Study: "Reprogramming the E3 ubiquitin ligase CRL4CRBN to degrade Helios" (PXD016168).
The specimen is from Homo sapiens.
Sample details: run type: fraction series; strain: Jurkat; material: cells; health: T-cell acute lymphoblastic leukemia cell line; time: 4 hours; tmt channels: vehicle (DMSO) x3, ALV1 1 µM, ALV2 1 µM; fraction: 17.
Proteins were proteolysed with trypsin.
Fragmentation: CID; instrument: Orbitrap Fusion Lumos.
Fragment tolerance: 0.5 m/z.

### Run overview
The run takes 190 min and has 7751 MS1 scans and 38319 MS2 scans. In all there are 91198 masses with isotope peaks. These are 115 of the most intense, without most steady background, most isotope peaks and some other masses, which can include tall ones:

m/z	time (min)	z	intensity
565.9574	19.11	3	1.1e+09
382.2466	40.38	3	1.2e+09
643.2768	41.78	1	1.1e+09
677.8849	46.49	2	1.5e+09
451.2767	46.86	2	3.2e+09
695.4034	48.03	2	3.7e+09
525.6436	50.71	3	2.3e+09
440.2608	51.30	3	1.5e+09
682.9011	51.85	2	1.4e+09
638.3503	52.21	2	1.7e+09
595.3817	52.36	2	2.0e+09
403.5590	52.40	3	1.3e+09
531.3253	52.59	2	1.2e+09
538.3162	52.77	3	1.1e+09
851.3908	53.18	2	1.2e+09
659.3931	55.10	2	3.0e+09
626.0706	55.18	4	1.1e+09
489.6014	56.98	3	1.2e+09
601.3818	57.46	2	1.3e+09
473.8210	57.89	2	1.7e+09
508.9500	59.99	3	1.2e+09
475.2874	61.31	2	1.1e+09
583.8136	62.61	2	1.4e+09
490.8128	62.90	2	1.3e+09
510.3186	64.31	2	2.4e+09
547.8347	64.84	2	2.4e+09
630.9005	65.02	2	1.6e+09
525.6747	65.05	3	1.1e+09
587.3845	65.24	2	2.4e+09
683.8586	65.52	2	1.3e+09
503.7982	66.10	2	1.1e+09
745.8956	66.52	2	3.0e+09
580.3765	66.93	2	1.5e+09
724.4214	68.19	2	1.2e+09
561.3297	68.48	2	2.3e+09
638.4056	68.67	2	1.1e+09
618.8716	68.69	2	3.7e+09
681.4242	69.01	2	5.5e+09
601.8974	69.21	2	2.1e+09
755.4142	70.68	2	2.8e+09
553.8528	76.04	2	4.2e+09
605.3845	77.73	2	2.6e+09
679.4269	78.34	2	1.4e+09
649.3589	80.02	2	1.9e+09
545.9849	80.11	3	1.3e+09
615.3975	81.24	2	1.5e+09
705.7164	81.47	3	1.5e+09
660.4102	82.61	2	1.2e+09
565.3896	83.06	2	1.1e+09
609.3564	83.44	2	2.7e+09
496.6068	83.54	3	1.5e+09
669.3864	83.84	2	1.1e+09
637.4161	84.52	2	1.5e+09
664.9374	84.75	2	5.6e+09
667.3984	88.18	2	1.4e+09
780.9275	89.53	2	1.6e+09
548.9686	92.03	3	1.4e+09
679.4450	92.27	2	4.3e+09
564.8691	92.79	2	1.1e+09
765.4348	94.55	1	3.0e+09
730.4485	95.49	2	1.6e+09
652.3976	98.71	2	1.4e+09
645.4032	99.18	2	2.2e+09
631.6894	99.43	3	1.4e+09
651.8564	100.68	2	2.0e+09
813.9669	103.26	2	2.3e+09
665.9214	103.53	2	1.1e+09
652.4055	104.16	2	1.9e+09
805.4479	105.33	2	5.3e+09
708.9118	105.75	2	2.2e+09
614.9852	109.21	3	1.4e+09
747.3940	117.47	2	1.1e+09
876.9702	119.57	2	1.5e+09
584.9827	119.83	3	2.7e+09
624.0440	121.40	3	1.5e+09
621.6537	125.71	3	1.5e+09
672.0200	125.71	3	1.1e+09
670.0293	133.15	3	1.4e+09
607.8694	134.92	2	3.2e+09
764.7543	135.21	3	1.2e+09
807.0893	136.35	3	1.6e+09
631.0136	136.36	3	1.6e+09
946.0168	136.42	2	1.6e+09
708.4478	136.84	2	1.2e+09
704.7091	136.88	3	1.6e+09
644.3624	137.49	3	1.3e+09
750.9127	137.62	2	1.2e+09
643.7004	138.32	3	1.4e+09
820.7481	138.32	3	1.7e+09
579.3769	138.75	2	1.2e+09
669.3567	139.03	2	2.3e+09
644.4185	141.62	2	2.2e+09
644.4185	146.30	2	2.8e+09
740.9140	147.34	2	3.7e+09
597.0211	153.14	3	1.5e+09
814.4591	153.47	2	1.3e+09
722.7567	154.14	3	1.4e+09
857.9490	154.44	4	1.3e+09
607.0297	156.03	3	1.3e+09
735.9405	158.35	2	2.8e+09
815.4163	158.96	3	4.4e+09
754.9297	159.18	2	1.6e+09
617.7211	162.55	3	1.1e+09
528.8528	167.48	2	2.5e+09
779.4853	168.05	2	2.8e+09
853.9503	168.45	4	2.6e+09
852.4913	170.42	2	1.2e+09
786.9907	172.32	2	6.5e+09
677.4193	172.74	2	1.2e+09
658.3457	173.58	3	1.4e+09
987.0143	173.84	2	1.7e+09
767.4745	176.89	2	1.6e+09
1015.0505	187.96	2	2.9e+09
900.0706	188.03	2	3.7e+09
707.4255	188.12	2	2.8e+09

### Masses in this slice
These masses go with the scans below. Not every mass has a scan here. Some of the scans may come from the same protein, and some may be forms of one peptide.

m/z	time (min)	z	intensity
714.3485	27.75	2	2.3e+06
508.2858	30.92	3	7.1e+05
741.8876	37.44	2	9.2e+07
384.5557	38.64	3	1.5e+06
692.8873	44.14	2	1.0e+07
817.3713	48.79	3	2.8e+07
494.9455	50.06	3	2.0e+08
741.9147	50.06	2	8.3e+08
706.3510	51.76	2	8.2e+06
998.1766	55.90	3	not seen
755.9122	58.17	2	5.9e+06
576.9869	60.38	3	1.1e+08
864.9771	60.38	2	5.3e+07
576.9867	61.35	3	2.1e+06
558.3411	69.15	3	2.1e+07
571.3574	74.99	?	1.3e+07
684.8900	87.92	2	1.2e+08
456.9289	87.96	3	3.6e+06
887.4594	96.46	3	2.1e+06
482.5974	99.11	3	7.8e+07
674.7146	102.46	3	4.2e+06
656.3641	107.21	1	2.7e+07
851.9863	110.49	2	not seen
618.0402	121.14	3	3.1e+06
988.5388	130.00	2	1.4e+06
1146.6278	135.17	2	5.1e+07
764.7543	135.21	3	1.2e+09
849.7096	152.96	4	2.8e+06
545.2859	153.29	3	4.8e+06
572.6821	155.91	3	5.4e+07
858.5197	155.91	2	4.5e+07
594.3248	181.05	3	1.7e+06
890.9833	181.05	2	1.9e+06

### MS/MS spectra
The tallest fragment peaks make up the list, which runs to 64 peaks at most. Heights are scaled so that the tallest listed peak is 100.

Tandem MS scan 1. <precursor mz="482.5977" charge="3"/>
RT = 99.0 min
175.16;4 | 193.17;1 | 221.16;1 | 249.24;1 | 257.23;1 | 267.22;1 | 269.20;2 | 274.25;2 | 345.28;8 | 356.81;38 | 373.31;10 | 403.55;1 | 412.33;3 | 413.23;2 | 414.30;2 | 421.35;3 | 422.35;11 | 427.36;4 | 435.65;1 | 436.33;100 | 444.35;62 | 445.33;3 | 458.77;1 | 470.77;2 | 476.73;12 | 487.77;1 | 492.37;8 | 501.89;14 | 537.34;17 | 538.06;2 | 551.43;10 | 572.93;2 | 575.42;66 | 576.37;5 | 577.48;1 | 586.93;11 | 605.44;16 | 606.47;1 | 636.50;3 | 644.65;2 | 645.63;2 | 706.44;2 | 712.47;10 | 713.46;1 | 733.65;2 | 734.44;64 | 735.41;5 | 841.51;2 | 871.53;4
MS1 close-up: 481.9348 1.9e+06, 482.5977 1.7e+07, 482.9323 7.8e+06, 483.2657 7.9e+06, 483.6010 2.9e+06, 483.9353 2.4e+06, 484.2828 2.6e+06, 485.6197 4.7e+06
Best hit: (tmt)-DFLEHMAVVR [confident]
Source protein: DNA-directed RNA polymerase III subunit RPC5 (POLR3E, Q9NVU0)
Labelled peaks:
175.16  y1+
345.28  b1+
356.81  y6++
373.31  y3+
412.33  y7-H2O++
421.35  y7++
436.33  b5++
444.35  y4+
445.33  y4+ isotope
476.73  parent-H2O+++
492.37  b2+
501.89  b6++
537.34  b7++
551.43  y9++
575.42  y5+
576.37  y5+ isotope
586.93  b8++
605.44  b3+
606.47  b3+ isotope
636.50  b9++
706.44  a4+
712.47  y6+
713.46  y6+ isotope
734.44  b4+
735.41  b4+ isotope
841.51  y7+
871.53  b5+

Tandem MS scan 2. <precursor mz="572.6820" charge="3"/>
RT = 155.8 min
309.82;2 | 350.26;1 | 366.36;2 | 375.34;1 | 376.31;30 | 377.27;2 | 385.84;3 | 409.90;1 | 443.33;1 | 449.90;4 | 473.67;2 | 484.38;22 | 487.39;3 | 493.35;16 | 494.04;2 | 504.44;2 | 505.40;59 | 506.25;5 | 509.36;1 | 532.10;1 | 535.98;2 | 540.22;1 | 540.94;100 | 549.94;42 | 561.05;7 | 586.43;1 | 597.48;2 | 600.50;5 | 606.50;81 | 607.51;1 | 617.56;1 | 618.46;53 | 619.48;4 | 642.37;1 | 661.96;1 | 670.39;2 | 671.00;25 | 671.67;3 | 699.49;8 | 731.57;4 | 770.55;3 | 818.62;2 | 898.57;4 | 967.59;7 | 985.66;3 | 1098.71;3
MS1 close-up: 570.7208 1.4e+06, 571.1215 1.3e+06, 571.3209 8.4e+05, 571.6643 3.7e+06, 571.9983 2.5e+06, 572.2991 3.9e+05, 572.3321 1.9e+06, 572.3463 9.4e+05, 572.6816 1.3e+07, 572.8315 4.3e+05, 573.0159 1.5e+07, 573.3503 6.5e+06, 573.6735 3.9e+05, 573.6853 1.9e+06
Best hit: (tmt)-DQLIAQSLLEK(tmt) [confident]
Source protein: Rho guanine nucleotide exchange factor 18 (ARHGEF18, Q6ZSZ5)
Labelled peaks:
376.31  y1+
377.27  y1+ isotope
385.84  b5++
449.90  b6++
484.38  b7-H2O++
487.39  y2-H2O+
493.35  b7++
505.40  y2+
506.25  y2+ isotope
540.94  b8-H2O++
549.94  b8++
586.43  b3+
597.48  b9-H2O++
600.50  y3-H2O+
606.50  b9++
618.46  y3+
619.48  y3+ isotope
671.00  b10++
699.49  b4+
731.57  y4+
770.55  b5+
818.62  y5+
898.57  b6+
967.59  b7-H2O+
985.66  b7+
1098.71  b8+

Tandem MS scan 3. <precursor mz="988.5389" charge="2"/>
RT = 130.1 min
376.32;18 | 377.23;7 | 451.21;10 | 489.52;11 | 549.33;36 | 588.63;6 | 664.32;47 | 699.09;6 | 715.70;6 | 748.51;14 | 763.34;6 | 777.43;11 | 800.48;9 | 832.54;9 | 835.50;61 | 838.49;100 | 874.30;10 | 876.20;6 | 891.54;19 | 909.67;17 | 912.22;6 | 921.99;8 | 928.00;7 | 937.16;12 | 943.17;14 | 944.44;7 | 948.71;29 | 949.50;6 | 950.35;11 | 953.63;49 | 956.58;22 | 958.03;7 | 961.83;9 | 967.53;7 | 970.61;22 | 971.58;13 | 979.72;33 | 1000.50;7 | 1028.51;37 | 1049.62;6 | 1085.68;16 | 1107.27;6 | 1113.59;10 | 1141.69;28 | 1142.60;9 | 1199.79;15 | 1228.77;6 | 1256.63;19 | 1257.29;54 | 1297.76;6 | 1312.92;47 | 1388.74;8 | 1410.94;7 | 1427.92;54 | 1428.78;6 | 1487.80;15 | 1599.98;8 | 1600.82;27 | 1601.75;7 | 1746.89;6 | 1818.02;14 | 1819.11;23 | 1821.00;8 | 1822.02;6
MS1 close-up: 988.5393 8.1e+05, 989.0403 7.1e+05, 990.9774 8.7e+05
Best hit: (tmt)-FGDDLNHISC(cam)VIK(tmt) [confident]
Source protein: BPTF-associated chromatin complex component 1 (BACC1, Q8IXM2)
Labelled peaks:
376.32  y1+
489.52  y2+
549.33  b3+
588.63  y3+
664.32  b4+
748.51  y4+
777.43  b5+
800.48  y12++
835.50  y5+
891.54  b6+
948.71  y6+
979.72  parent-H2O++
1000.50  a7+
1028.51  b7+
1085.68  y7+
1141.69  b8+
1142.60  b8+ isotope
1199.79  y8+
1228.77  b9+
1312.92  y9+
1388.74  b10+
1410.94  y10-NH3+
1427.92  y10+
1428.78  y10+ isotope
1487.80  b11+
1599.98  y12+
1600.82  b12+
1601.75  b12+ isotope

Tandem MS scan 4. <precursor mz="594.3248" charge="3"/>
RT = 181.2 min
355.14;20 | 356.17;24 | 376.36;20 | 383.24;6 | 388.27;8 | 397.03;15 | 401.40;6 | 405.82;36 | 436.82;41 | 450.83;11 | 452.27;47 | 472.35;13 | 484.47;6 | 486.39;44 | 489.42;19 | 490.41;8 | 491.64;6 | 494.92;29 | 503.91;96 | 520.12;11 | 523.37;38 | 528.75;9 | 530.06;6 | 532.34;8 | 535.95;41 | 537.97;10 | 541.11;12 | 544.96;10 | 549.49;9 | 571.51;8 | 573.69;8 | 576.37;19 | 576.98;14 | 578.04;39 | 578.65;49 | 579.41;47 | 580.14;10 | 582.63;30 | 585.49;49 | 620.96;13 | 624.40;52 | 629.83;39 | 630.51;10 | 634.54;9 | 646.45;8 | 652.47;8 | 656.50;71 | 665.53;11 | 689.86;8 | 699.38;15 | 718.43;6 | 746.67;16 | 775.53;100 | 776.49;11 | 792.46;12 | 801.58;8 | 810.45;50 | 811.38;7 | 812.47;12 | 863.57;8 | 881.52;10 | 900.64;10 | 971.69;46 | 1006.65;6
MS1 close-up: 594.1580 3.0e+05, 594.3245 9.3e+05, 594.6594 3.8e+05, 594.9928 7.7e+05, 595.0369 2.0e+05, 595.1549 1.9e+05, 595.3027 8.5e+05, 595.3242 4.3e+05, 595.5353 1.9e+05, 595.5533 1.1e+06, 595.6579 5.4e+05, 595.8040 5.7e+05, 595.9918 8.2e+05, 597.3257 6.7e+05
Best hit: (tmt)-LFVGEPVWTAYNR [confident]
Source protein: Acireductone dioxygenase (ADI1, Q9BV57)
Labelled peaks:
405.82  y6++
436.82  b6++
452.27  y3+
472.35  b2-H2O+
486.39  b7++
503.91  y8++
523.37  y4+
571.51  b3-H2O+
620.96  b9-H2O++
624.40  y5+
629.83  b9++
646.45  b4+ or y11++
656.50  b10-H2O++
665.53  b10++
775.53  b5+
776.49  b5+ isotope
792.46  y6-H2O+
810.45  y6+
811.38  y6+ isotope
971.69  b7+
1006.65  y8+

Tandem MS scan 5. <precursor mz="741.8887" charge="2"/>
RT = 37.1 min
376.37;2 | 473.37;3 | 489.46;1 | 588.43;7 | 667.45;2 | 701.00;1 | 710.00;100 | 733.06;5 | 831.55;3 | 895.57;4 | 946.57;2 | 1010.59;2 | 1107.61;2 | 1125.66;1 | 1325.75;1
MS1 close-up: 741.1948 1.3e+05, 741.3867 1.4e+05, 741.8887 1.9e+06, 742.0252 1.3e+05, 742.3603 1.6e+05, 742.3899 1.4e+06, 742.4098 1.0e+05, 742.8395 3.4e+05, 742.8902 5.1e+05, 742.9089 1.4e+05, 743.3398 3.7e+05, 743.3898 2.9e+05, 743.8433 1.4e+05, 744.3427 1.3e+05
Best hit: (tmt)-QDDC(cam)M(ox)VLK(tmt) [probable]
Source protein: Formin-like protein 1 (FMNL1, O95466)
Labelled peaks:
376.37  y1+
473.37  b2+
489.46  y2+
733.06  parent-H2O++
1010.59  y6+
1125.66  y7+

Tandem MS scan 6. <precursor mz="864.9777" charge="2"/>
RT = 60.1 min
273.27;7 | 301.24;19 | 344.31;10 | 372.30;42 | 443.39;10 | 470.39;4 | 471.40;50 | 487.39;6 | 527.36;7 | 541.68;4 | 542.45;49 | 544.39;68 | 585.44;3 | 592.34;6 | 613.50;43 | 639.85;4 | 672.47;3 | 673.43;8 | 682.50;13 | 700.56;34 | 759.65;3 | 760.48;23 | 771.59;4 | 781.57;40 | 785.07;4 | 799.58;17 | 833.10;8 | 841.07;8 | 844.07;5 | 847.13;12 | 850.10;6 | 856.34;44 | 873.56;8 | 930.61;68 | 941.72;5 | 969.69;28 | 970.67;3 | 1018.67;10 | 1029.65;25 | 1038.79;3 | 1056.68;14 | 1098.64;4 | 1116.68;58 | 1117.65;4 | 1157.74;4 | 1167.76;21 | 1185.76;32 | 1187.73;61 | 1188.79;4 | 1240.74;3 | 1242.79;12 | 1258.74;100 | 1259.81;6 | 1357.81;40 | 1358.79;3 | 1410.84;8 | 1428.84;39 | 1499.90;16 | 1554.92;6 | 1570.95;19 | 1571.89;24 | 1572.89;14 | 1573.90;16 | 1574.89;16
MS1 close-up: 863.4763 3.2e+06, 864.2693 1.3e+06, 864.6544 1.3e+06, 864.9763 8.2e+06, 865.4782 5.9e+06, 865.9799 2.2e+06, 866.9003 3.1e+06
Best hit: (tmt)-AAVAASVGLSEGPAGSR [confident]
Source protein: Threonylcarbamoyl-AMP synthase (YRDC, Q86U90)
Labelled peaks:
273.27  a1+
301.24  b1+ or y3-H2O+
344.31  a2+
372.30  b2+
443.39  a3+
470.39  y5-NH3+
471.40  b3+
487.39  y5+
527.36  y6-NH3+
542.45  b4+
544.39  y6+
613.50  b5+
672.47  a6+
673.43  y7+
682.50  b6-H2O+
700.56  b6+
760.48  y8+
771.59  a7+
781.57  b7-H2O+
799.58  b7+
856.34  parent-H2O++
873.56  y9+
930.61  y10+
941.72  a9+
969.69  b9+
970.67  b9+ isotope
1029.65  y11+
1038.79  b10-H2O+
1056.68  b10+
1098.64  y12-H2O+
1116.68  y12+
1117.65  y12+ isotope
1157.74  a11+
1167.76  b11-H2O+
1185.76  b11+
1187.73  y13+
1188.79  y13+ isotope
1240.74  y14-H2O+
1242.79  b12+
1258.74  y14+
1259.81  y14+ isotope
1357.81  y15+
1358.79  y15+ isotope
1428.84  y16+
1554.92  b16+

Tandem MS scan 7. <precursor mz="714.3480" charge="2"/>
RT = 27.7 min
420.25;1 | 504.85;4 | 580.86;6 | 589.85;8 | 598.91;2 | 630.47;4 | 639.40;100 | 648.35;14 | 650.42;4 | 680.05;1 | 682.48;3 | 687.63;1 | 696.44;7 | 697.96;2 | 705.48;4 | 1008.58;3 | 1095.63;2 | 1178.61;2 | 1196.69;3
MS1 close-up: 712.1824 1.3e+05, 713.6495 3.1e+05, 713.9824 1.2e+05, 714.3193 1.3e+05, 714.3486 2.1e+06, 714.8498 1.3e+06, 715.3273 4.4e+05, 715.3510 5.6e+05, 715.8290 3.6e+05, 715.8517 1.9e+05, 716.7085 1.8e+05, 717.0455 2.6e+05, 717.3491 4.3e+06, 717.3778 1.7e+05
Best hit: (tmt)-LSSEM(ox)NTSTVN [probable]
Source protein: Lamin-B1 (LMNB1, P20700)
Labelled peaks:
420.25  y4+
705.48  parent-H2O++
1008.58  b7+
1095.63  b8+
1178.61  b9-H2O+
1196.69  b9+

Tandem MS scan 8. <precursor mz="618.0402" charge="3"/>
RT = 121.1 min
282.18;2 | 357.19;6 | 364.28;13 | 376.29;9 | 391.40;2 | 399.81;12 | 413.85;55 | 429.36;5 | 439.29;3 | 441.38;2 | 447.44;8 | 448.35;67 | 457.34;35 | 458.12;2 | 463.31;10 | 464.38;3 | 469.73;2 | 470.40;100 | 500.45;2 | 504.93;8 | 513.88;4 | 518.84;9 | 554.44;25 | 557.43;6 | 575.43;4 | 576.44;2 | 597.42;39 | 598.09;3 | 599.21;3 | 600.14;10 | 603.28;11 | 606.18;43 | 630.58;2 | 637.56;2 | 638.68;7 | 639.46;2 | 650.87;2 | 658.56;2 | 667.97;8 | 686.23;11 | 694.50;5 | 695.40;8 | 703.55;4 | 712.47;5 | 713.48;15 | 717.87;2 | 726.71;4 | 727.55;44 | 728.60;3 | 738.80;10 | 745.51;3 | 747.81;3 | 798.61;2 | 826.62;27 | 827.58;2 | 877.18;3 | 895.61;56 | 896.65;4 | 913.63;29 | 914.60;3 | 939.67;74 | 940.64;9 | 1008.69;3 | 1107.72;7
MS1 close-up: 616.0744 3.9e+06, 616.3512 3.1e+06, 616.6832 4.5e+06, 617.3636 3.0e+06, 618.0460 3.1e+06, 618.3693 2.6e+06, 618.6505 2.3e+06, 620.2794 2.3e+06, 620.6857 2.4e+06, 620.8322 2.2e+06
Best hit: (tmt)-GALQNIIPAST(-h2o)GAAK(tmt) [likely]; alternatively (tmt)-GALQNIIPAS(-h2o)TGAAK(tmt) [unlikely]
Source protein: Glyceraldehyde-3-phosphate dehydrogenase (GAPDH, P04406)
Labelled peaks for the first candidate:
376.29  y1+
399.81  y7-H2O++
413.85  b6++
429.36  y2-H2O+
447.44  y2+
448.35  y8-H2O++
457.34  y8++
470.40  b7++
500.45  y3-H2O+
504.93  y9-H2O++
513.88  y9++
518.84  b8++
554.44  b9++
557.43  y4-H2O+
575.43  y4+
598.09  b10++
630.58  b11-H2O++
658.56  y5+
667.97  b12++
694.50  b13-H2O++
703.55  b13++
713.48  b5+
727.55  y6-H2O+
728.60  y6-H2O+ isotope
745.51  y6+
826.62  b6+
827.58  b6+ isotope
913.63  y8+
914.60  y8+ isotope
939.67  b7+
940.64  b7+ isotope
1107.72  b9+

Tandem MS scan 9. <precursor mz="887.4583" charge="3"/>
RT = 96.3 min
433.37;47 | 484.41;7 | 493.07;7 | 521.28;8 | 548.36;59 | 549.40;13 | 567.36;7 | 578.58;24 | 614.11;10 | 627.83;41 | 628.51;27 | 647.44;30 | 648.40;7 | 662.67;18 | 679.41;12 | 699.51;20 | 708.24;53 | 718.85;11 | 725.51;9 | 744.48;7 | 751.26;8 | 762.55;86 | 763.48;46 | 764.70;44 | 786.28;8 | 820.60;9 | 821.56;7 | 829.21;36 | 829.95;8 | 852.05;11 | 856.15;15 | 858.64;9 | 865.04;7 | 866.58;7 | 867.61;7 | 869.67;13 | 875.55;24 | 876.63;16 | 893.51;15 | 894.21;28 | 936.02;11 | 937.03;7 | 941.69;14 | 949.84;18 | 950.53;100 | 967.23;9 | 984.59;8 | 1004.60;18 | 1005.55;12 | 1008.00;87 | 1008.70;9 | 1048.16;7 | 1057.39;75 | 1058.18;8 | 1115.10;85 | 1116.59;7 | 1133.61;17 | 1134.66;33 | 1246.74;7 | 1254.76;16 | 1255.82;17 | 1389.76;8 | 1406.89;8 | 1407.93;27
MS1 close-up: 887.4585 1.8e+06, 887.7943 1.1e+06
Best hit: (tmt)-ISHSASATGNVC(cam)IEEIDVDGK(tmt) [confident]
Source protein: Lamin-B1 (LMNB1, P20700)
Labelled peaks:
433.37  y2+
493.07  b8++
521.28  b9++
548.36  y3+
567.36  b3+
578.58  b10++
627.83  b11++
647.44  y4+
648.40  y4+ isotope
708.24  b12++
725.51  b5+
762.55  y5+
763.48  y5+ isotope
829.21  b14++
829.95  y13-H2O++
875.55  y6+
876.63  y6+ isotope
893.51  b15++
949.84  b16++
984.59  b8+
1004.60  y7+
1005.55  y7+ isotope
1057.39  b18++
1133.61  y8+
1246.74  y9+
1254.76  b11+
1389.76  y10-NH3+
1406.89  y10+

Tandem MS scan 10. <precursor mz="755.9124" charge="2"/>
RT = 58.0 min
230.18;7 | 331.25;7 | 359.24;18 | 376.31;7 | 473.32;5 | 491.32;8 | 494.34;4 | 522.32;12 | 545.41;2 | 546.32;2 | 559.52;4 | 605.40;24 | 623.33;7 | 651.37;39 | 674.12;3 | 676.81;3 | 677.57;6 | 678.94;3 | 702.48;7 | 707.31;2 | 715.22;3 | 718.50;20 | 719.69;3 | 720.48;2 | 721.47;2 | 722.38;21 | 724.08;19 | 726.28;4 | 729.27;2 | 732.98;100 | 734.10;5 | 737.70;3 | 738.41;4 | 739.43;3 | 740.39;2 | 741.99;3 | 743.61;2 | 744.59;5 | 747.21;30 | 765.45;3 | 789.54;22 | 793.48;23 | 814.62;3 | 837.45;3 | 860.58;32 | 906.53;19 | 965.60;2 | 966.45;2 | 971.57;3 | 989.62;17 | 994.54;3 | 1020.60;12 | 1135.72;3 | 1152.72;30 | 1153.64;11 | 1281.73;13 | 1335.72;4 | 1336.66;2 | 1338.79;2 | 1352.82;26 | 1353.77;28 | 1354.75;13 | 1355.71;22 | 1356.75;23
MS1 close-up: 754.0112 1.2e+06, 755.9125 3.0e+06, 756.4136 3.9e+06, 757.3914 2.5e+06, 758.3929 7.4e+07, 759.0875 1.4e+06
Best hit: (tmt)-EYEAALNS(fo)K(tmt) [probable]
Source protein: Lamin-B1 (LMNB1, P20700)
Labelled peaks:
331.25  a1+
359.24  b1+
376.31  y1+
473.32  y2-H2O+
491.32  y2+
494.34  a2+
522.32  b2+
605.40  y3+
623.33  a3+
651.37  b3+
718.50  y4+
719.69  y4+ isotope
722.38  b4+
747.21  parent-H2O++
765.45  a5+
789.54  y5+
793.48  b5+
860.58  y6+
906.53  b6+
971.57  y7-H2O+
989.62  y7+
1020.60  b7+
1152.72  y8+
1153.64  y8+ isotope

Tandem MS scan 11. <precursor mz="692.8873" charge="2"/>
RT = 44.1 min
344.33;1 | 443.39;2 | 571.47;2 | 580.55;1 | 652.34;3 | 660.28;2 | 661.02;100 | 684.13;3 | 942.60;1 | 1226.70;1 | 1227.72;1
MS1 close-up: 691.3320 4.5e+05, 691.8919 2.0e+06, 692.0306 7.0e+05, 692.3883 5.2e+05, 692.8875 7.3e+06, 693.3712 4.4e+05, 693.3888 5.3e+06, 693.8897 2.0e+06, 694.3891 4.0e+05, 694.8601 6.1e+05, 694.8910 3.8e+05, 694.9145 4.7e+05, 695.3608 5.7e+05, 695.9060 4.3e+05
Best hit: (tmt)-NVQSM(ox)FGK(tmt) [probable]
Source protein: Integrator complex subunit 14 (INTS14, Q96SY0)
Labelled peaks:
344.33  b1+
443.39  b2+
571.47  b3+
580.55  y3+
684.13  parent-H2O++
942.60  y6+

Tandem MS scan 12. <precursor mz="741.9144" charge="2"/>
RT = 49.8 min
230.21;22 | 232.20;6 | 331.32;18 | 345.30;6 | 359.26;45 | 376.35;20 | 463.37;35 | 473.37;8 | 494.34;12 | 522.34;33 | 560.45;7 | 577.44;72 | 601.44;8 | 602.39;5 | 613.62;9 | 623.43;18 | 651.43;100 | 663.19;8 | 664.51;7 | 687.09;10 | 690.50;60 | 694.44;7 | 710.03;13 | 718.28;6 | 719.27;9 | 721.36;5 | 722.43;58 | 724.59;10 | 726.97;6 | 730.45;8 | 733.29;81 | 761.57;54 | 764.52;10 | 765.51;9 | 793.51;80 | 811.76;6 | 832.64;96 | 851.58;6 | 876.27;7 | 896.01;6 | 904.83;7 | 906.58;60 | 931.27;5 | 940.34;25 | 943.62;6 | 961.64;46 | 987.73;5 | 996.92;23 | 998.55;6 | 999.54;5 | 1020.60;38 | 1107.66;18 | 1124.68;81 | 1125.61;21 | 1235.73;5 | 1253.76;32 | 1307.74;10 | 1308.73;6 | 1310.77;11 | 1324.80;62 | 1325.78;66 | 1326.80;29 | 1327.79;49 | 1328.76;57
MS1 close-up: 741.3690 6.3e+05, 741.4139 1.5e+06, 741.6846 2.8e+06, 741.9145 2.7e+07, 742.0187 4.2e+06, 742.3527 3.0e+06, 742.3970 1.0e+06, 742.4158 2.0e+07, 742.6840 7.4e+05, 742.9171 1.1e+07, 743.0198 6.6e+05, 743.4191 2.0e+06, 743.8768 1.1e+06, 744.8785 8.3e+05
Against scan 10, this peptide measures about 28.00 Da lighter. Recurring here: scan 10's b1+, b2+, b3+, b4+, b5+, b6+, b7+ and y1+. Shifted by that mass: that scan's y2+ to 463.37, y3+ to 577.44, y4+ to 690.50, y5+ to 761.57, y6+ to 832.64.
Best hit: (tmt)-EYEAALNSK(tmt) [confident]
Source protein: Lamin-B1 (LMNB1, P20700)
Labelled peaks:
331.32  a1+
359.26  b1+
376.35  y1+
463.37  y2+
494.34  a2+
522.34  b2+
560.45  y3-NH3+
577.44  y3+
623.43  a3+
651.43  b3+
690.50  y4+
694.44  a4+
722.43  b4+
733.29  parent-H2O++
761.57  y5+
793.51  b5+
832.64  y6+
906.58  b6+
943.62  y7-H2O+
961.64  y7+
1020.60  b7+
1107.66  b8+
1124.68  y8+
1125.61  y8+ isotope

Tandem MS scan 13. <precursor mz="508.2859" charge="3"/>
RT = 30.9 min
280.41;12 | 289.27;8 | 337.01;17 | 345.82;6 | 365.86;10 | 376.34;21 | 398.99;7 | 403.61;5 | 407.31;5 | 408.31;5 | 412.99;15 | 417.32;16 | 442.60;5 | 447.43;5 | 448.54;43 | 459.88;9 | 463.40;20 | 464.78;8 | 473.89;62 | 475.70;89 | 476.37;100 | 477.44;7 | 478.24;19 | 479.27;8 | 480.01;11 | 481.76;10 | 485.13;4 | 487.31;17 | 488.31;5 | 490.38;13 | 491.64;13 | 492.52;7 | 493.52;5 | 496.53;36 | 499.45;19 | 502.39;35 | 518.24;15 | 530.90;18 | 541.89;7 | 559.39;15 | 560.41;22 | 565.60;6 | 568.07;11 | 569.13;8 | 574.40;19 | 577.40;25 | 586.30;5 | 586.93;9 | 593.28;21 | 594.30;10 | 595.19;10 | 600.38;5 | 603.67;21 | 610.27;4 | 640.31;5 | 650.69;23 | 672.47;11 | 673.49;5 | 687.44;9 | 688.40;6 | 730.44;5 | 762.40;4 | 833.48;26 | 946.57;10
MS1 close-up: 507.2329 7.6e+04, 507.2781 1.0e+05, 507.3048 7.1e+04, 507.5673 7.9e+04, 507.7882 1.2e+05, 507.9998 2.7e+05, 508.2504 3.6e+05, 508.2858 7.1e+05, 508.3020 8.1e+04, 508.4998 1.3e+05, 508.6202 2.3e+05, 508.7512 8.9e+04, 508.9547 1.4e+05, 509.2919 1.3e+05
Compared with scan 12, the neutral mass is about 40.02 Da heavier. The peaks in common include that scan's y1+, y2+ and y3+. Shifted by that mass: that scan's b4+ to 762.40 (b6+ here), b5+ to 833.48 (b7+ here), b6+ to 946.57 (b8+ here).
Best hit: LREYEAALNSK(tmt) [confident]
Source protein: Lamin-B1 (LMNB1, P20700)
Labelled peaks:
289.27  y3++
345.82  y4++
376.34  y1+
463.40  y2+
473.89  b8++
481.76  y7++
502.39  parent-H2O+++
530.90  b9++
559.39  y3-H2O+
560.41  y3-NH3+
574.40  b10++
577.40  y3+
672.47  y4-H2O+
762.40  b6+
833.48  b7+
946.57  b8+

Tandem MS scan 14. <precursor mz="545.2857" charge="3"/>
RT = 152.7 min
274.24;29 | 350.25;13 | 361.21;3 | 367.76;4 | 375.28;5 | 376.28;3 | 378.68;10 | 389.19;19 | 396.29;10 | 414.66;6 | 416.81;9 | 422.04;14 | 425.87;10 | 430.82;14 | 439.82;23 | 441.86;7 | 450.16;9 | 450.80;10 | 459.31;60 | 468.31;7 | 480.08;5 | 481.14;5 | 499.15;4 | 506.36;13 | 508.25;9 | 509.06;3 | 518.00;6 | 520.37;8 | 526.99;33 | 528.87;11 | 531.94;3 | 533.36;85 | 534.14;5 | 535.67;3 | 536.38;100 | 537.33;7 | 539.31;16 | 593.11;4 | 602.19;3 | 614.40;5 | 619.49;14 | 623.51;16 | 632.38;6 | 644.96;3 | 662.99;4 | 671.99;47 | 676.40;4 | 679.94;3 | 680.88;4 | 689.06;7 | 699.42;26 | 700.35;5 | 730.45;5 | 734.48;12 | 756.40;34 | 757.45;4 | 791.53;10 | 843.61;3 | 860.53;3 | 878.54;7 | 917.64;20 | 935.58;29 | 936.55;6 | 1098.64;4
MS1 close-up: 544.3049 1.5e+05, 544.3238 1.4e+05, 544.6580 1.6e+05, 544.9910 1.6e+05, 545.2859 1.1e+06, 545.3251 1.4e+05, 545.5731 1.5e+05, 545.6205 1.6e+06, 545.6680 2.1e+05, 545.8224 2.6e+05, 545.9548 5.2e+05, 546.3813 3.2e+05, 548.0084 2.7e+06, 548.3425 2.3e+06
Best hit: (tmt)-YILDGSGYFDVR [confident]
Source protein: Acireductone dioxygenase (ADI1, Q9BV57)
Labelled peaks:
274.24  y2+
350.25  y5++
378.68  y6++
389.19  y3+
396.29  b5++
430.82  b6-H2O++
439.82  b6++
450.80  y8++
459.31  b7-H2O++
468.31  b7++
506.36  b2+
508.25  y9++
536.38  y4+
537.33  y4+ isotope
539.31  parent-H2O+++
614.40  b9-H2O++
619.49  b3+
623.51  b9++
671.99  b10-H2O++
680.88  b10++
699.42  y5+
700.35  y5+ isotope
730.45  b11++
734.48  b4+
756.40  y6+
757.45  y6+ isotope
791.53  b5+
860.53  b6-H2O+
878.54  b6+
935.58  b7+
936.55  b7+ isotope
1098.64  b8+

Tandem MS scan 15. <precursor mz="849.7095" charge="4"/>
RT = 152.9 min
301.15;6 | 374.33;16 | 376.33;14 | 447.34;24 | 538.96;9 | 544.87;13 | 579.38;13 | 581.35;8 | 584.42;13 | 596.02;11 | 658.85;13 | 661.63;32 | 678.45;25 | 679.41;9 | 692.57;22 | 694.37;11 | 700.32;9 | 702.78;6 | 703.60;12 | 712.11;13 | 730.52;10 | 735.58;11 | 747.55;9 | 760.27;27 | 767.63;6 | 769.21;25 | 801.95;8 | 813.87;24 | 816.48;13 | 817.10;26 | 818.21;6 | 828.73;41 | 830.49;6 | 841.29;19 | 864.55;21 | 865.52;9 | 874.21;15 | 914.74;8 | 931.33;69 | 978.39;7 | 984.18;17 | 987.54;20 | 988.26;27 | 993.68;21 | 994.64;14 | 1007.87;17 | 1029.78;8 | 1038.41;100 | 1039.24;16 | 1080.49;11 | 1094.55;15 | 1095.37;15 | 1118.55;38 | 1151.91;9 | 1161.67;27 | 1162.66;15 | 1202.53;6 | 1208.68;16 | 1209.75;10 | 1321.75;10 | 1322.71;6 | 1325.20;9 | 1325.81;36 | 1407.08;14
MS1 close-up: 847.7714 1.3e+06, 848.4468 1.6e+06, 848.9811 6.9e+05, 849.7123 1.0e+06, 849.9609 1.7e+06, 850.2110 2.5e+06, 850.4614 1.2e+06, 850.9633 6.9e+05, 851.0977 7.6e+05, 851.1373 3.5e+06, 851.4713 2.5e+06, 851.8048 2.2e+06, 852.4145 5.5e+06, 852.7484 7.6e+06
Best hit: (tmt)-SVYVGEETNITLNDLK(tmt)PAMDYHAK(tmt) [confident]
Source protein: Fibronectin type-III domain-containing protein 3A (FNDC3A, Q9Y2H6)
Labelled peaks:
374.33  y4++
376.33  y1+
447.34  y2+
579.38  b3+
581.35  y8++
584.42  y3+
661.63  b10++
678.45  b4+
679.41  b4+ isotope
692.57  y14+++
730.52  y4-NH3+ or y15+++
735.58  b5+
747.55  y4+
816.48  b13-H2O++ or y10++
864.55  b6+
865.52  b6+ isotope
874.21  y11++ or b14-H2O++
931.33  y12++
984.18  b22+++
987.54  y13++
993.68  y6+ or b7+
1007.87  b23+++
1038.41  y14++
1094.55  b8+ or y15++
1118.55  b16++
1151.91  y16++
1161.67  y8+
1162.66  y8+ isotope
1208.68  b9+
1209.75  b9+ isotope
1321.75  b10+
1322.71  b10+ isotope
1325.20  b20++
1407.08  b21++

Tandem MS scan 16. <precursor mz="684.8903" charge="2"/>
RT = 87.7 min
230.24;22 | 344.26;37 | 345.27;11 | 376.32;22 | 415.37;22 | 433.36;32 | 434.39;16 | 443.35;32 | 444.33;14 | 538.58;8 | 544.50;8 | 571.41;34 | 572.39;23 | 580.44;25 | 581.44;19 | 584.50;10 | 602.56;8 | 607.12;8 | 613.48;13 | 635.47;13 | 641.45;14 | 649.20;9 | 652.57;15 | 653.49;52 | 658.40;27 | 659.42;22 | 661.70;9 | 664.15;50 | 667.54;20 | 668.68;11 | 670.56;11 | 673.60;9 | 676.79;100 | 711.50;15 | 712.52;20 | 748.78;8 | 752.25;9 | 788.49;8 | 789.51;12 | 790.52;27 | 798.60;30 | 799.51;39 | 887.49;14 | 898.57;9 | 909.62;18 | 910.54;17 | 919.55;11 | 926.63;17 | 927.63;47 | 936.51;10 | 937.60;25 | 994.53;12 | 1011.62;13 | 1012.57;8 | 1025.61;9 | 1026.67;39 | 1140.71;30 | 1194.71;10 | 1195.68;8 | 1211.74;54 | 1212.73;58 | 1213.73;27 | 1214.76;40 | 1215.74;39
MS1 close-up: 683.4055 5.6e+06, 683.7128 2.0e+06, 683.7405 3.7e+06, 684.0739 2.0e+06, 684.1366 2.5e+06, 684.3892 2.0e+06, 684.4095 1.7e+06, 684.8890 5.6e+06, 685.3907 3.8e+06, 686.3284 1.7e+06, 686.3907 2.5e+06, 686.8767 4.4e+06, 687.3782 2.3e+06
Against scan 11, this peptide measures about 15.99 Da lighter. The peaks in common include that scan's b1+, b2+, b3+ and y3+. Shifted by that mass: that scan's y6+ to 926.63.
Best hit: (tmt)-NVQSMFGK(tmt) [confident]
Source protein: Integrator complex subunit 14 (INTS14, Q96SY0)
Labelled peaks:
344.26  b1+
376.32  y1+
415.37  a2+ or y2-H2O+
433.36  y2+
443.35  b2+
571.41  b3+
580.44  y3+
641.45  b4-NH3+
658.40  b4+
676.79  parent-NH3++
711.50  y4+
789.51  b5+
798.60  y5+
919.55  b6-NH3+
926.63  y6+
936.51  b6+
1025.61  y7+

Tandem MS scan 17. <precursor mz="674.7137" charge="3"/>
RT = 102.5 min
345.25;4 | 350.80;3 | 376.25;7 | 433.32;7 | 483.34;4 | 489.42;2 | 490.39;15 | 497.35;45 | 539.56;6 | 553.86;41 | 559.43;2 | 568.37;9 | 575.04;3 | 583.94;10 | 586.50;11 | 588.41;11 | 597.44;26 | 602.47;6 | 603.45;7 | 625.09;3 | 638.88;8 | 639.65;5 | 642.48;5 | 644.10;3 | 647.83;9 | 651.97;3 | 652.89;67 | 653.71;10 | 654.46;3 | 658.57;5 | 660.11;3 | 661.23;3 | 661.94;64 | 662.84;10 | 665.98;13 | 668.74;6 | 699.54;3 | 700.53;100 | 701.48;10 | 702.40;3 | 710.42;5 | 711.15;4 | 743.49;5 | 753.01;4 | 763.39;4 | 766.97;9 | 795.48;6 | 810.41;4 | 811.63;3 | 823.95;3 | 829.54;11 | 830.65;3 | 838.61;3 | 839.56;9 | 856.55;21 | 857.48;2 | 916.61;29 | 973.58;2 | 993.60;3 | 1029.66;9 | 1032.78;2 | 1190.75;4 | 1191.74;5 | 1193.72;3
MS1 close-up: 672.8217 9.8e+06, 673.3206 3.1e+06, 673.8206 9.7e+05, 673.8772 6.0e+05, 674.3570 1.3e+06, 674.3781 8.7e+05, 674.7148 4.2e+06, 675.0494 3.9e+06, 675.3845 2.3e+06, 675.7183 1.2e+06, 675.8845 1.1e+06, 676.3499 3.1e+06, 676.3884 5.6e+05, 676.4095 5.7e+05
Best hit: (tmt)-DPAETLHLSEPLGGK(tmt) [confident]
Source protein: Deaminated glutathione amidase (NIT1, Q86X76)
Labelled peaks:
345.25  b1+
350.80  y5++
376.25  y1+
433.32  y2+
490.39  y3+
497.35  b7++
553.86  b8++
583.94  y9++
586.50  y4-NH3+
588.41  b9-H2O++
597.44  b9++
603.45  y4+
642.48  b4+
652.89  b10-H2O++
661.94  b10++
700.53  y5+
701.48  y5+ isotope
710.42  b11++
743.49  b5+
766.97  b12++
795.48  b13++
823.95  b14++
829.54  y6+
830.65  y6+ isotope
839.56  y14++
856.55  b6+
857.48  b6+ isotope
916.61  y7+
993.60  b7+
1029.66  y8+
1193.72  b9+

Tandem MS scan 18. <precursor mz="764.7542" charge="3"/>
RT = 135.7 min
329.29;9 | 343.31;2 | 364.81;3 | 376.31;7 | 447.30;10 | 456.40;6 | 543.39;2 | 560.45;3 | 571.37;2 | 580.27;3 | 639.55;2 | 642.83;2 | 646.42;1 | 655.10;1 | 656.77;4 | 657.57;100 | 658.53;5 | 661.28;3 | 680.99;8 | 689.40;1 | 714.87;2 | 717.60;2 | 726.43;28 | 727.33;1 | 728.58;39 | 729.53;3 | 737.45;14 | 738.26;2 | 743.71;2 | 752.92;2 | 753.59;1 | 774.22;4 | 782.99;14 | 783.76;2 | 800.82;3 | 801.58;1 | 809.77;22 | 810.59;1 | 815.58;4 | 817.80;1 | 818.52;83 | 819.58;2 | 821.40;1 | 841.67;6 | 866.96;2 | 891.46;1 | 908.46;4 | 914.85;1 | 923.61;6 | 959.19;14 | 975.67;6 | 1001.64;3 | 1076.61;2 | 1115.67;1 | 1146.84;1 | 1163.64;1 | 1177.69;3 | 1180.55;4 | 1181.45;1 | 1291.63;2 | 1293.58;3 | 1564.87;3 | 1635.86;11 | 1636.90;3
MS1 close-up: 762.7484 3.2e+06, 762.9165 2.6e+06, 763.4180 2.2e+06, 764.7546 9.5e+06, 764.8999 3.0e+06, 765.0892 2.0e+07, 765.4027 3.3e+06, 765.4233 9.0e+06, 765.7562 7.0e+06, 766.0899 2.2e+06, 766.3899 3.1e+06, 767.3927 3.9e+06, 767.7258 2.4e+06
Best hit: (tmt)-IISNASC(cam)TTNC(cam)LAPLAK(tmt) [confident]
Source protein: Glyceraldehyde-3-phosphate dehydrogenase (GAPDH, P04406)
Labelled peaks:
329.29  y4++ or b4++
343.31  b1+
376.31  y1+
447.30  y2+
456.40  b2+
560.45  y3+
657.57  y4+
658.53  y4+ isotope
726.43  b11++
728.58  y5+ or b5+
782.99  y12++ or b12++
809.77  b13-H2O++ or y13-H2O++
815.58  b6+
818.52  y13++ or b13++
841.67  y6+
923.61  b15++
959.19  b16++
1001.64  y7+
1076.61  b8+
1177.69  b9+
1635.86  b13+ or y13+

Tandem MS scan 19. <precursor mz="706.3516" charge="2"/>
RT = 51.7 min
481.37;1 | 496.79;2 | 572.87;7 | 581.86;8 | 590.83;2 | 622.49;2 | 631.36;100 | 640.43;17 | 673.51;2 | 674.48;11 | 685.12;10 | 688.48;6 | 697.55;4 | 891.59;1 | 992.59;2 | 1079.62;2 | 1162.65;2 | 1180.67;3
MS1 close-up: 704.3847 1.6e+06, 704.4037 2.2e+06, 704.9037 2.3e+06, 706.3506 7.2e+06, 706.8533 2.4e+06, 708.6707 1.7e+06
Relative to scan 7, the neutral mass is about 15.99 Da lighter. Shifted by that mass: that scan's b7+ to 992.59, b8+ to 1079.62, b9+ to 1180.67.
Best hit: (tmt)-LSSEMNTSTVN [probable]
Source protein: Lamin-B1 (LMNB1, P20700)
Labelled peaks:
697.55  parent-H2O++
891.59  b6+
992.59  b7+
1079.62  b8+
1162.65  b9-H2O+
1180.67  b9+

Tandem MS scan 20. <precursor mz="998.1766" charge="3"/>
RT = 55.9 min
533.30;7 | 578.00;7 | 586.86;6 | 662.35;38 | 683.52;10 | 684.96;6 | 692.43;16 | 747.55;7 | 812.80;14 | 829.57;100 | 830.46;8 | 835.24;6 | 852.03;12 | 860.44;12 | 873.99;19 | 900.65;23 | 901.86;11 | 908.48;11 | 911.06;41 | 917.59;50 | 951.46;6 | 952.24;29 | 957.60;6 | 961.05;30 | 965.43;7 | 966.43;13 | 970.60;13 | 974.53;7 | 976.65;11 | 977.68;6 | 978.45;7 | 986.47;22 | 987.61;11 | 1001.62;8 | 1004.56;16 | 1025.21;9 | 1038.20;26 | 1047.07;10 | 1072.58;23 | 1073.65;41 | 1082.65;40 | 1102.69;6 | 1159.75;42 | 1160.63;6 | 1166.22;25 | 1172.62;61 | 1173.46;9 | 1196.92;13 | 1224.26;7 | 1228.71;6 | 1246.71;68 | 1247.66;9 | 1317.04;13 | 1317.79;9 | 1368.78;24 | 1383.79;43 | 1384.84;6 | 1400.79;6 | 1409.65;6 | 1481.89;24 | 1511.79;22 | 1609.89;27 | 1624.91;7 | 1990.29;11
Best hit: (tmt)-ESSEPTGSPAPVIQHSSATAPSNGLSVR [confident]
Source protein: Cyclic AMP-dependent transcription factor ATF-7 (ATF7, P17544)
Labelled peaks:
533.30  b3+
586.86  b10++
662.35  b4+
683.52  y14-H2O++
684.96  b12++
692.43  y14++
747.55  y15-H2O++
812.80  y16++
829.57  y8+
830.46  y8+ isotope
860.44  b6+
873.99  b15++
900.65  y9+
908.48  b16-H2O++
911.06  y18++
917.59  b16++ or b7+
952.24  b17-H2O++
961.05  b17++
976.65  a8+
1001.62  y10+
1004.56  b8+
1038.20  b19-H2O++
1047.07  b19++
1072.58  y11+
1073.65  b20-H2O++ or a9+
1082.65  b20++
1159.75  y12+
1160.63  y12+ isotope
1166.22  y24++
1172.62  b10+
1173.46  b10+ isotope
1228.71  y13-H2O+
1246.71  y13+
1247.66  y13+ isotope
1317.04  b25++
1368.78  b12+
1383.79  y14+
1384.84  y14+ isotope
1400.79  b27-H2O++
1409.65  b27++
1481.89  b13+
1511.79  y15+
1609.89  b14+
1624.91  y16+

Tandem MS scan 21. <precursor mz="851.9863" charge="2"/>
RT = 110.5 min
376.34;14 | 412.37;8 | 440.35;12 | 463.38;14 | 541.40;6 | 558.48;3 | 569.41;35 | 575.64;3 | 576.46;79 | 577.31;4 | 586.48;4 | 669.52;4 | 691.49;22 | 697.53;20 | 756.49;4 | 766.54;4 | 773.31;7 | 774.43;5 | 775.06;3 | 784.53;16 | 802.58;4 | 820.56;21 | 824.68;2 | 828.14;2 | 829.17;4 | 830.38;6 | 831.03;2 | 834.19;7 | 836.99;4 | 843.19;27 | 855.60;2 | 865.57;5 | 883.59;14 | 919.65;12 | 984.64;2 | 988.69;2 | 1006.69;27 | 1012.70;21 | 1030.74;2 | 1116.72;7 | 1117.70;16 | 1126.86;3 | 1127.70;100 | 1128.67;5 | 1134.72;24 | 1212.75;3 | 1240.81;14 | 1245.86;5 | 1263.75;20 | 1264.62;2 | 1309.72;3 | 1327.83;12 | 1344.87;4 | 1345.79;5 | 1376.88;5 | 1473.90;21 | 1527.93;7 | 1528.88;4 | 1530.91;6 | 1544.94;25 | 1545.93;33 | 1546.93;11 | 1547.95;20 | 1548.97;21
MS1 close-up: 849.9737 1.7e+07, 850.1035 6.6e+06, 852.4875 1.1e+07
Best hit: (tmt)-PLEQSVEDLSK(tmt) [confident]
Source protein: Formin-like protein 1 (FMNL1, O95466)
Labelled peaks:
376.34  y1+
412.37  a2+
440.35  b2+
463.38  y2+
541.40  a3+
558.48  y3-H2O+
569.41  b3+
576.46  y3+
577.31  y3+ isotope
669.52  a4+
691.49  y4+
697.53  b4+
756.49  a5+
766.54  b5-H2O+
784.53  b5+
802.58  y5-H2O+
820.56  y5+
843.19  parent-H2O++
855.60  a6+
865.57  b6-H2O+
883.59  b6+
919.65  y6+
984.64  a7+
988.69  y7-H2O+
1006.69  y7+
1012.70  b7+
1116.72  y8-H2O+
1117.70  y8-NH3+
1127.70  b8+
1128.67  b8+ isotope
1134.72  y8+
1212.75  a9+
1240.81  b9+
1245.86  y9-H2O+
1263.75  y9+
1264.62  y9+ isotope
1309.72  b10-H2O+
1327.83  b10+
1376.88  y10+

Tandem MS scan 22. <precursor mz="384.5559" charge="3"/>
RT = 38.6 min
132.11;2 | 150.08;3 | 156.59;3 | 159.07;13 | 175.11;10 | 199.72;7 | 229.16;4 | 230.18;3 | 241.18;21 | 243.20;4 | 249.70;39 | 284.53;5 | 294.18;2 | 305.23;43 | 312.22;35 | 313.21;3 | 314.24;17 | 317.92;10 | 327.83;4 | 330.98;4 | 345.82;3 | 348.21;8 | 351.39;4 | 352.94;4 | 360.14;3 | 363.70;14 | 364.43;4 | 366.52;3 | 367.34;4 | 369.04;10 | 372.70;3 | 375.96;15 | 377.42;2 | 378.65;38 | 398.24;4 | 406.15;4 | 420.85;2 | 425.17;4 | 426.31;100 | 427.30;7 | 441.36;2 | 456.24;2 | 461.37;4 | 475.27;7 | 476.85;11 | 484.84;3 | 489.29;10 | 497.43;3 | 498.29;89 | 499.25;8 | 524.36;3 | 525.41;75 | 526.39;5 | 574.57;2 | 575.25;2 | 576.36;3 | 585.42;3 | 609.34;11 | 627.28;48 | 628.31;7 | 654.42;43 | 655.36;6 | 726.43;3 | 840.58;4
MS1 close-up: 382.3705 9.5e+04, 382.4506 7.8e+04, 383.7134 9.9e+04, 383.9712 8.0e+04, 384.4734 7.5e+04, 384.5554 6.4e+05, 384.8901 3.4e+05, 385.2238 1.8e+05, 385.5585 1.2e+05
Best hit: (tmt)-PVVEWHR [confident]
Source protein: ADP-dependent glucokinase (ADPGK, Q9BRR6)
Labelled peaks:
159.07  Imm-W
175.11  y1+
249.70  y3++
294.18  y2-H2O+
305.23  y4-H2O++
312.22  y2+
314.24  y4++
363.70  y5++
378.65  parent-H2O+++
420.85  b5++
426.31  b2+
427.30  b2+ isotope
489.29  b6++
497.43  a3+
498.29  y3+
499.25  y3+ isotope
525.41  b3+
526.39  b3+ isotope
609.34  y4-H2O+
627.28  y4+
628.31  y4+ isotope
654.42  b4+
655.36  b4+ isotope
726.43  y5+
840.58  b5+

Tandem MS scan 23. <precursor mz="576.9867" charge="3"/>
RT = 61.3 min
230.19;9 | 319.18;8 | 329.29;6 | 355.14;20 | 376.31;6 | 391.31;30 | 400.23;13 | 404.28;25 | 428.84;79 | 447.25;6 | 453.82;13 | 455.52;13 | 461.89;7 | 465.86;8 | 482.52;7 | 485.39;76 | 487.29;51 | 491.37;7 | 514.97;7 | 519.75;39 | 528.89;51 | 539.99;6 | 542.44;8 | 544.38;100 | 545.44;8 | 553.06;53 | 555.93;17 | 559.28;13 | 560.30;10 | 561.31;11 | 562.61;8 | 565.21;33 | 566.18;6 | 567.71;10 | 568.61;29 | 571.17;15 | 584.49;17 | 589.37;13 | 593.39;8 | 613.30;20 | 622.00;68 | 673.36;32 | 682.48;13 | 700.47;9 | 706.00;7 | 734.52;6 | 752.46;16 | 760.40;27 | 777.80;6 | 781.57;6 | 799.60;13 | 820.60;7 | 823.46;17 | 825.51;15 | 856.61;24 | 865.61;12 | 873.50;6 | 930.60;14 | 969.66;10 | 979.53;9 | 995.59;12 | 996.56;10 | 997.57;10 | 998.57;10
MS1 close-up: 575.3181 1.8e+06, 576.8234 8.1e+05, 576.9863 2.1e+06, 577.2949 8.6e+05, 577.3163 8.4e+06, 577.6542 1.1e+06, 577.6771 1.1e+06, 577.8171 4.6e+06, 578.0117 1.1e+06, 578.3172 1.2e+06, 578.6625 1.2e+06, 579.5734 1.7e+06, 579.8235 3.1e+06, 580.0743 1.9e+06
The same neutral mass as scan 6, at another charge. Shared peaks include that scan's b7+, b9+, y5+, y6+, y7+, y8+, y9+ and y10+.
Best hit: (tmt)-AAVAASVGLSEGPAGSR [confident]
Source protein: Threonylcarbamoyl-AMP synthase (YRDC, Q86U90)
Labelled peaks:
319.18  y3+
428.84  b8++
465.86  y10++
485.39  b9++
487.29  y5+
519.75  b10-H2O++
528.89  b10++
542.44  b4+
544.38  y6+
545.44  y6+ isotope
559.28  y12++
571.17  parent-H2O+++
584.49  b11-H2O++
593.39  b11++
622.00  b12++
673.36  y7+
682.48  b6-H2O+
700.47  b6+
734.52  b15++
760.40  y8+
781.57  b7-H2O+
799.60  b7+
856.61  b8+
873.50  y9+
930.60  y10+
969.66  b9+

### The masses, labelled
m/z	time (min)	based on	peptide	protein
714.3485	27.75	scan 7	(tmt)-LSSEM(ox)NTSTVN	LMNB1
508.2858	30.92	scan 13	LREYEAALNSK(tmt)	LMNB1
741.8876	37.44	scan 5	(tmt)-QDDC(cam)M(ox)VLK(tmt)	FMNL1
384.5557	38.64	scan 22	(tmt)-PVVEWHR	ADPGK
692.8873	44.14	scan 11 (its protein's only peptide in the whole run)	(tmt)-NVQSM(ox)FGK(tmt)	INTS14 (rests on one peptide)
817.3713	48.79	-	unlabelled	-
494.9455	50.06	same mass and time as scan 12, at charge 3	(tmt)-EYEAALNSK(tmt)	LMNB1
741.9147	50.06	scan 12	(tmt)-EYEAALNSK(tmt)	LMNB1
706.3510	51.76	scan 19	(tmt)-LSSEMNTSTVN	LMNB1
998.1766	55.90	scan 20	(tmt)-ESSEPTGSPAPVIQHSSATAPSNGLSVR	ATF7
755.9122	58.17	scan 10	(tmt)-EYEAALNS(fo)K(tmt)	LMNB1
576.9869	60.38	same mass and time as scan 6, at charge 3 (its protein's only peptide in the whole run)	(tmt)-AAVAASVGLSEGPAGSR	YRDC (rests on one peptide)
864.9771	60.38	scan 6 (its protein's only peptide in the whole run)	(tmt)-AAVAASVGLSEGPAGSR	YRDC (rests on one peptide)
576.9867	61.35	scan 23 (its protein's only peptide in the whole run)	(tmt)-AAVAASVGLSEGPAGSR	YRDC (rests on one peptide)
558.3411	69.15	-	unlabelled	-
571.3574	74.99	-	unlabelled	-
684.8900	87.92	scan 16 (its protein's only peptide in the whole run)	(tmt)-NVQSMFGK(tmt)	INTS14 (rests on one peptide)
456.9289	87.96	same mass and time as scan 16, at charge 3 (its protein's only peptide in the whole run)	(tmt)-NVQSMFGK(tmt)	INTS14 (rests on one peptide)
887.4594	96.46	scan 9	(tmt)-ISHSASATGNVC(cam)IEEIDVDGK(tmt)	LMNB1
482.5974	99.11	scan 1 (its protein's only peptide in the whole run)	(tmt)-DFLEHMAVVR	POLR3E (rests on one peptide)
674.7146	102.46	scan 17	(tmt)-DPAETLHLSEPLGGK(tmt)	NIT1
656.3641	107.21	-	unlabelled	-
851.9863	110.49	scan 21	(tmt)-PLEQSVEDLSK(tmt)	FMNL1
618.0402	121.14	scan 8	(tmt)-GALQNIIPAST(-h2o)GAAK(tmt) (site uncertain)	GAPDH
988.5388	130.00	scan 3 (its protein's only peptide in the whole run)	(tmt)-FGDDLNHISC(cam)VIK(tmt)	BACC1 (rests on one peptide)
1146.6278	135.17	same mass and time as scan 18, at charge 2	(tmt)-IISNASC(cam)TTNC(cam)LAPLAK(tmt)	GAPDH
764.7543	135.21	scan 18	(tmt)-IISNASC(cam)TTNC(cam)LAPLAK(tmt)	GAPDH
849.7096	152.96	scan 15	(tmt)-SVYVGEETNITLNDLK(tmt)PAMDYHAK(tmt)	FNDC3A
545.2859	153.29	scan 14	(tmt)-YILDGSGYFDVR	ADI1
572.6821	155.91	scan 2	(tmt)-DQLIAQSLLEK(tmt)	ARHGEF18
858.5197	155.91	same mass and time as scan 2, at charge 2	(tmt)-DQLIAQSLLEK(tmt)	ARHGEF18
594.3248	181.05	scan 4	(tmt)-LFVGEPVWTAYNR	ADI1
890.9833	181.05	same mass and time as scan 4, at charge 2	(tmt)-LFVGEPVWTAYNR	ADI1

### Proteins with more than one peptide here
- Scans 4 and 14: 2 peptides of Acireductone dioxygenase (ADI1, Q9BV57). These scans cover residues 97-108 and 148-160 of its 179 residues.
- Scans 5 and 21: 2 peptides of Formin-like protein 1 (FMNL1, O95466). These scans cover residues 180-190 and 936-943 of its 1100 residues.
- Scans 7, 9, 10, 12, 13 and 19: 4 peptides of Lamin-B1 (LMNB1, P20700). These scans cover residues 135-145, 277-287 and 432-452 of its 586 residues.
- Scans 8 and 18: 2 peptides of Glyceraldehyde-3-phosphate dehydrogenase (GAPDH, P04406). These scans cover residues 146-162 and 201-215 of its 335 residues.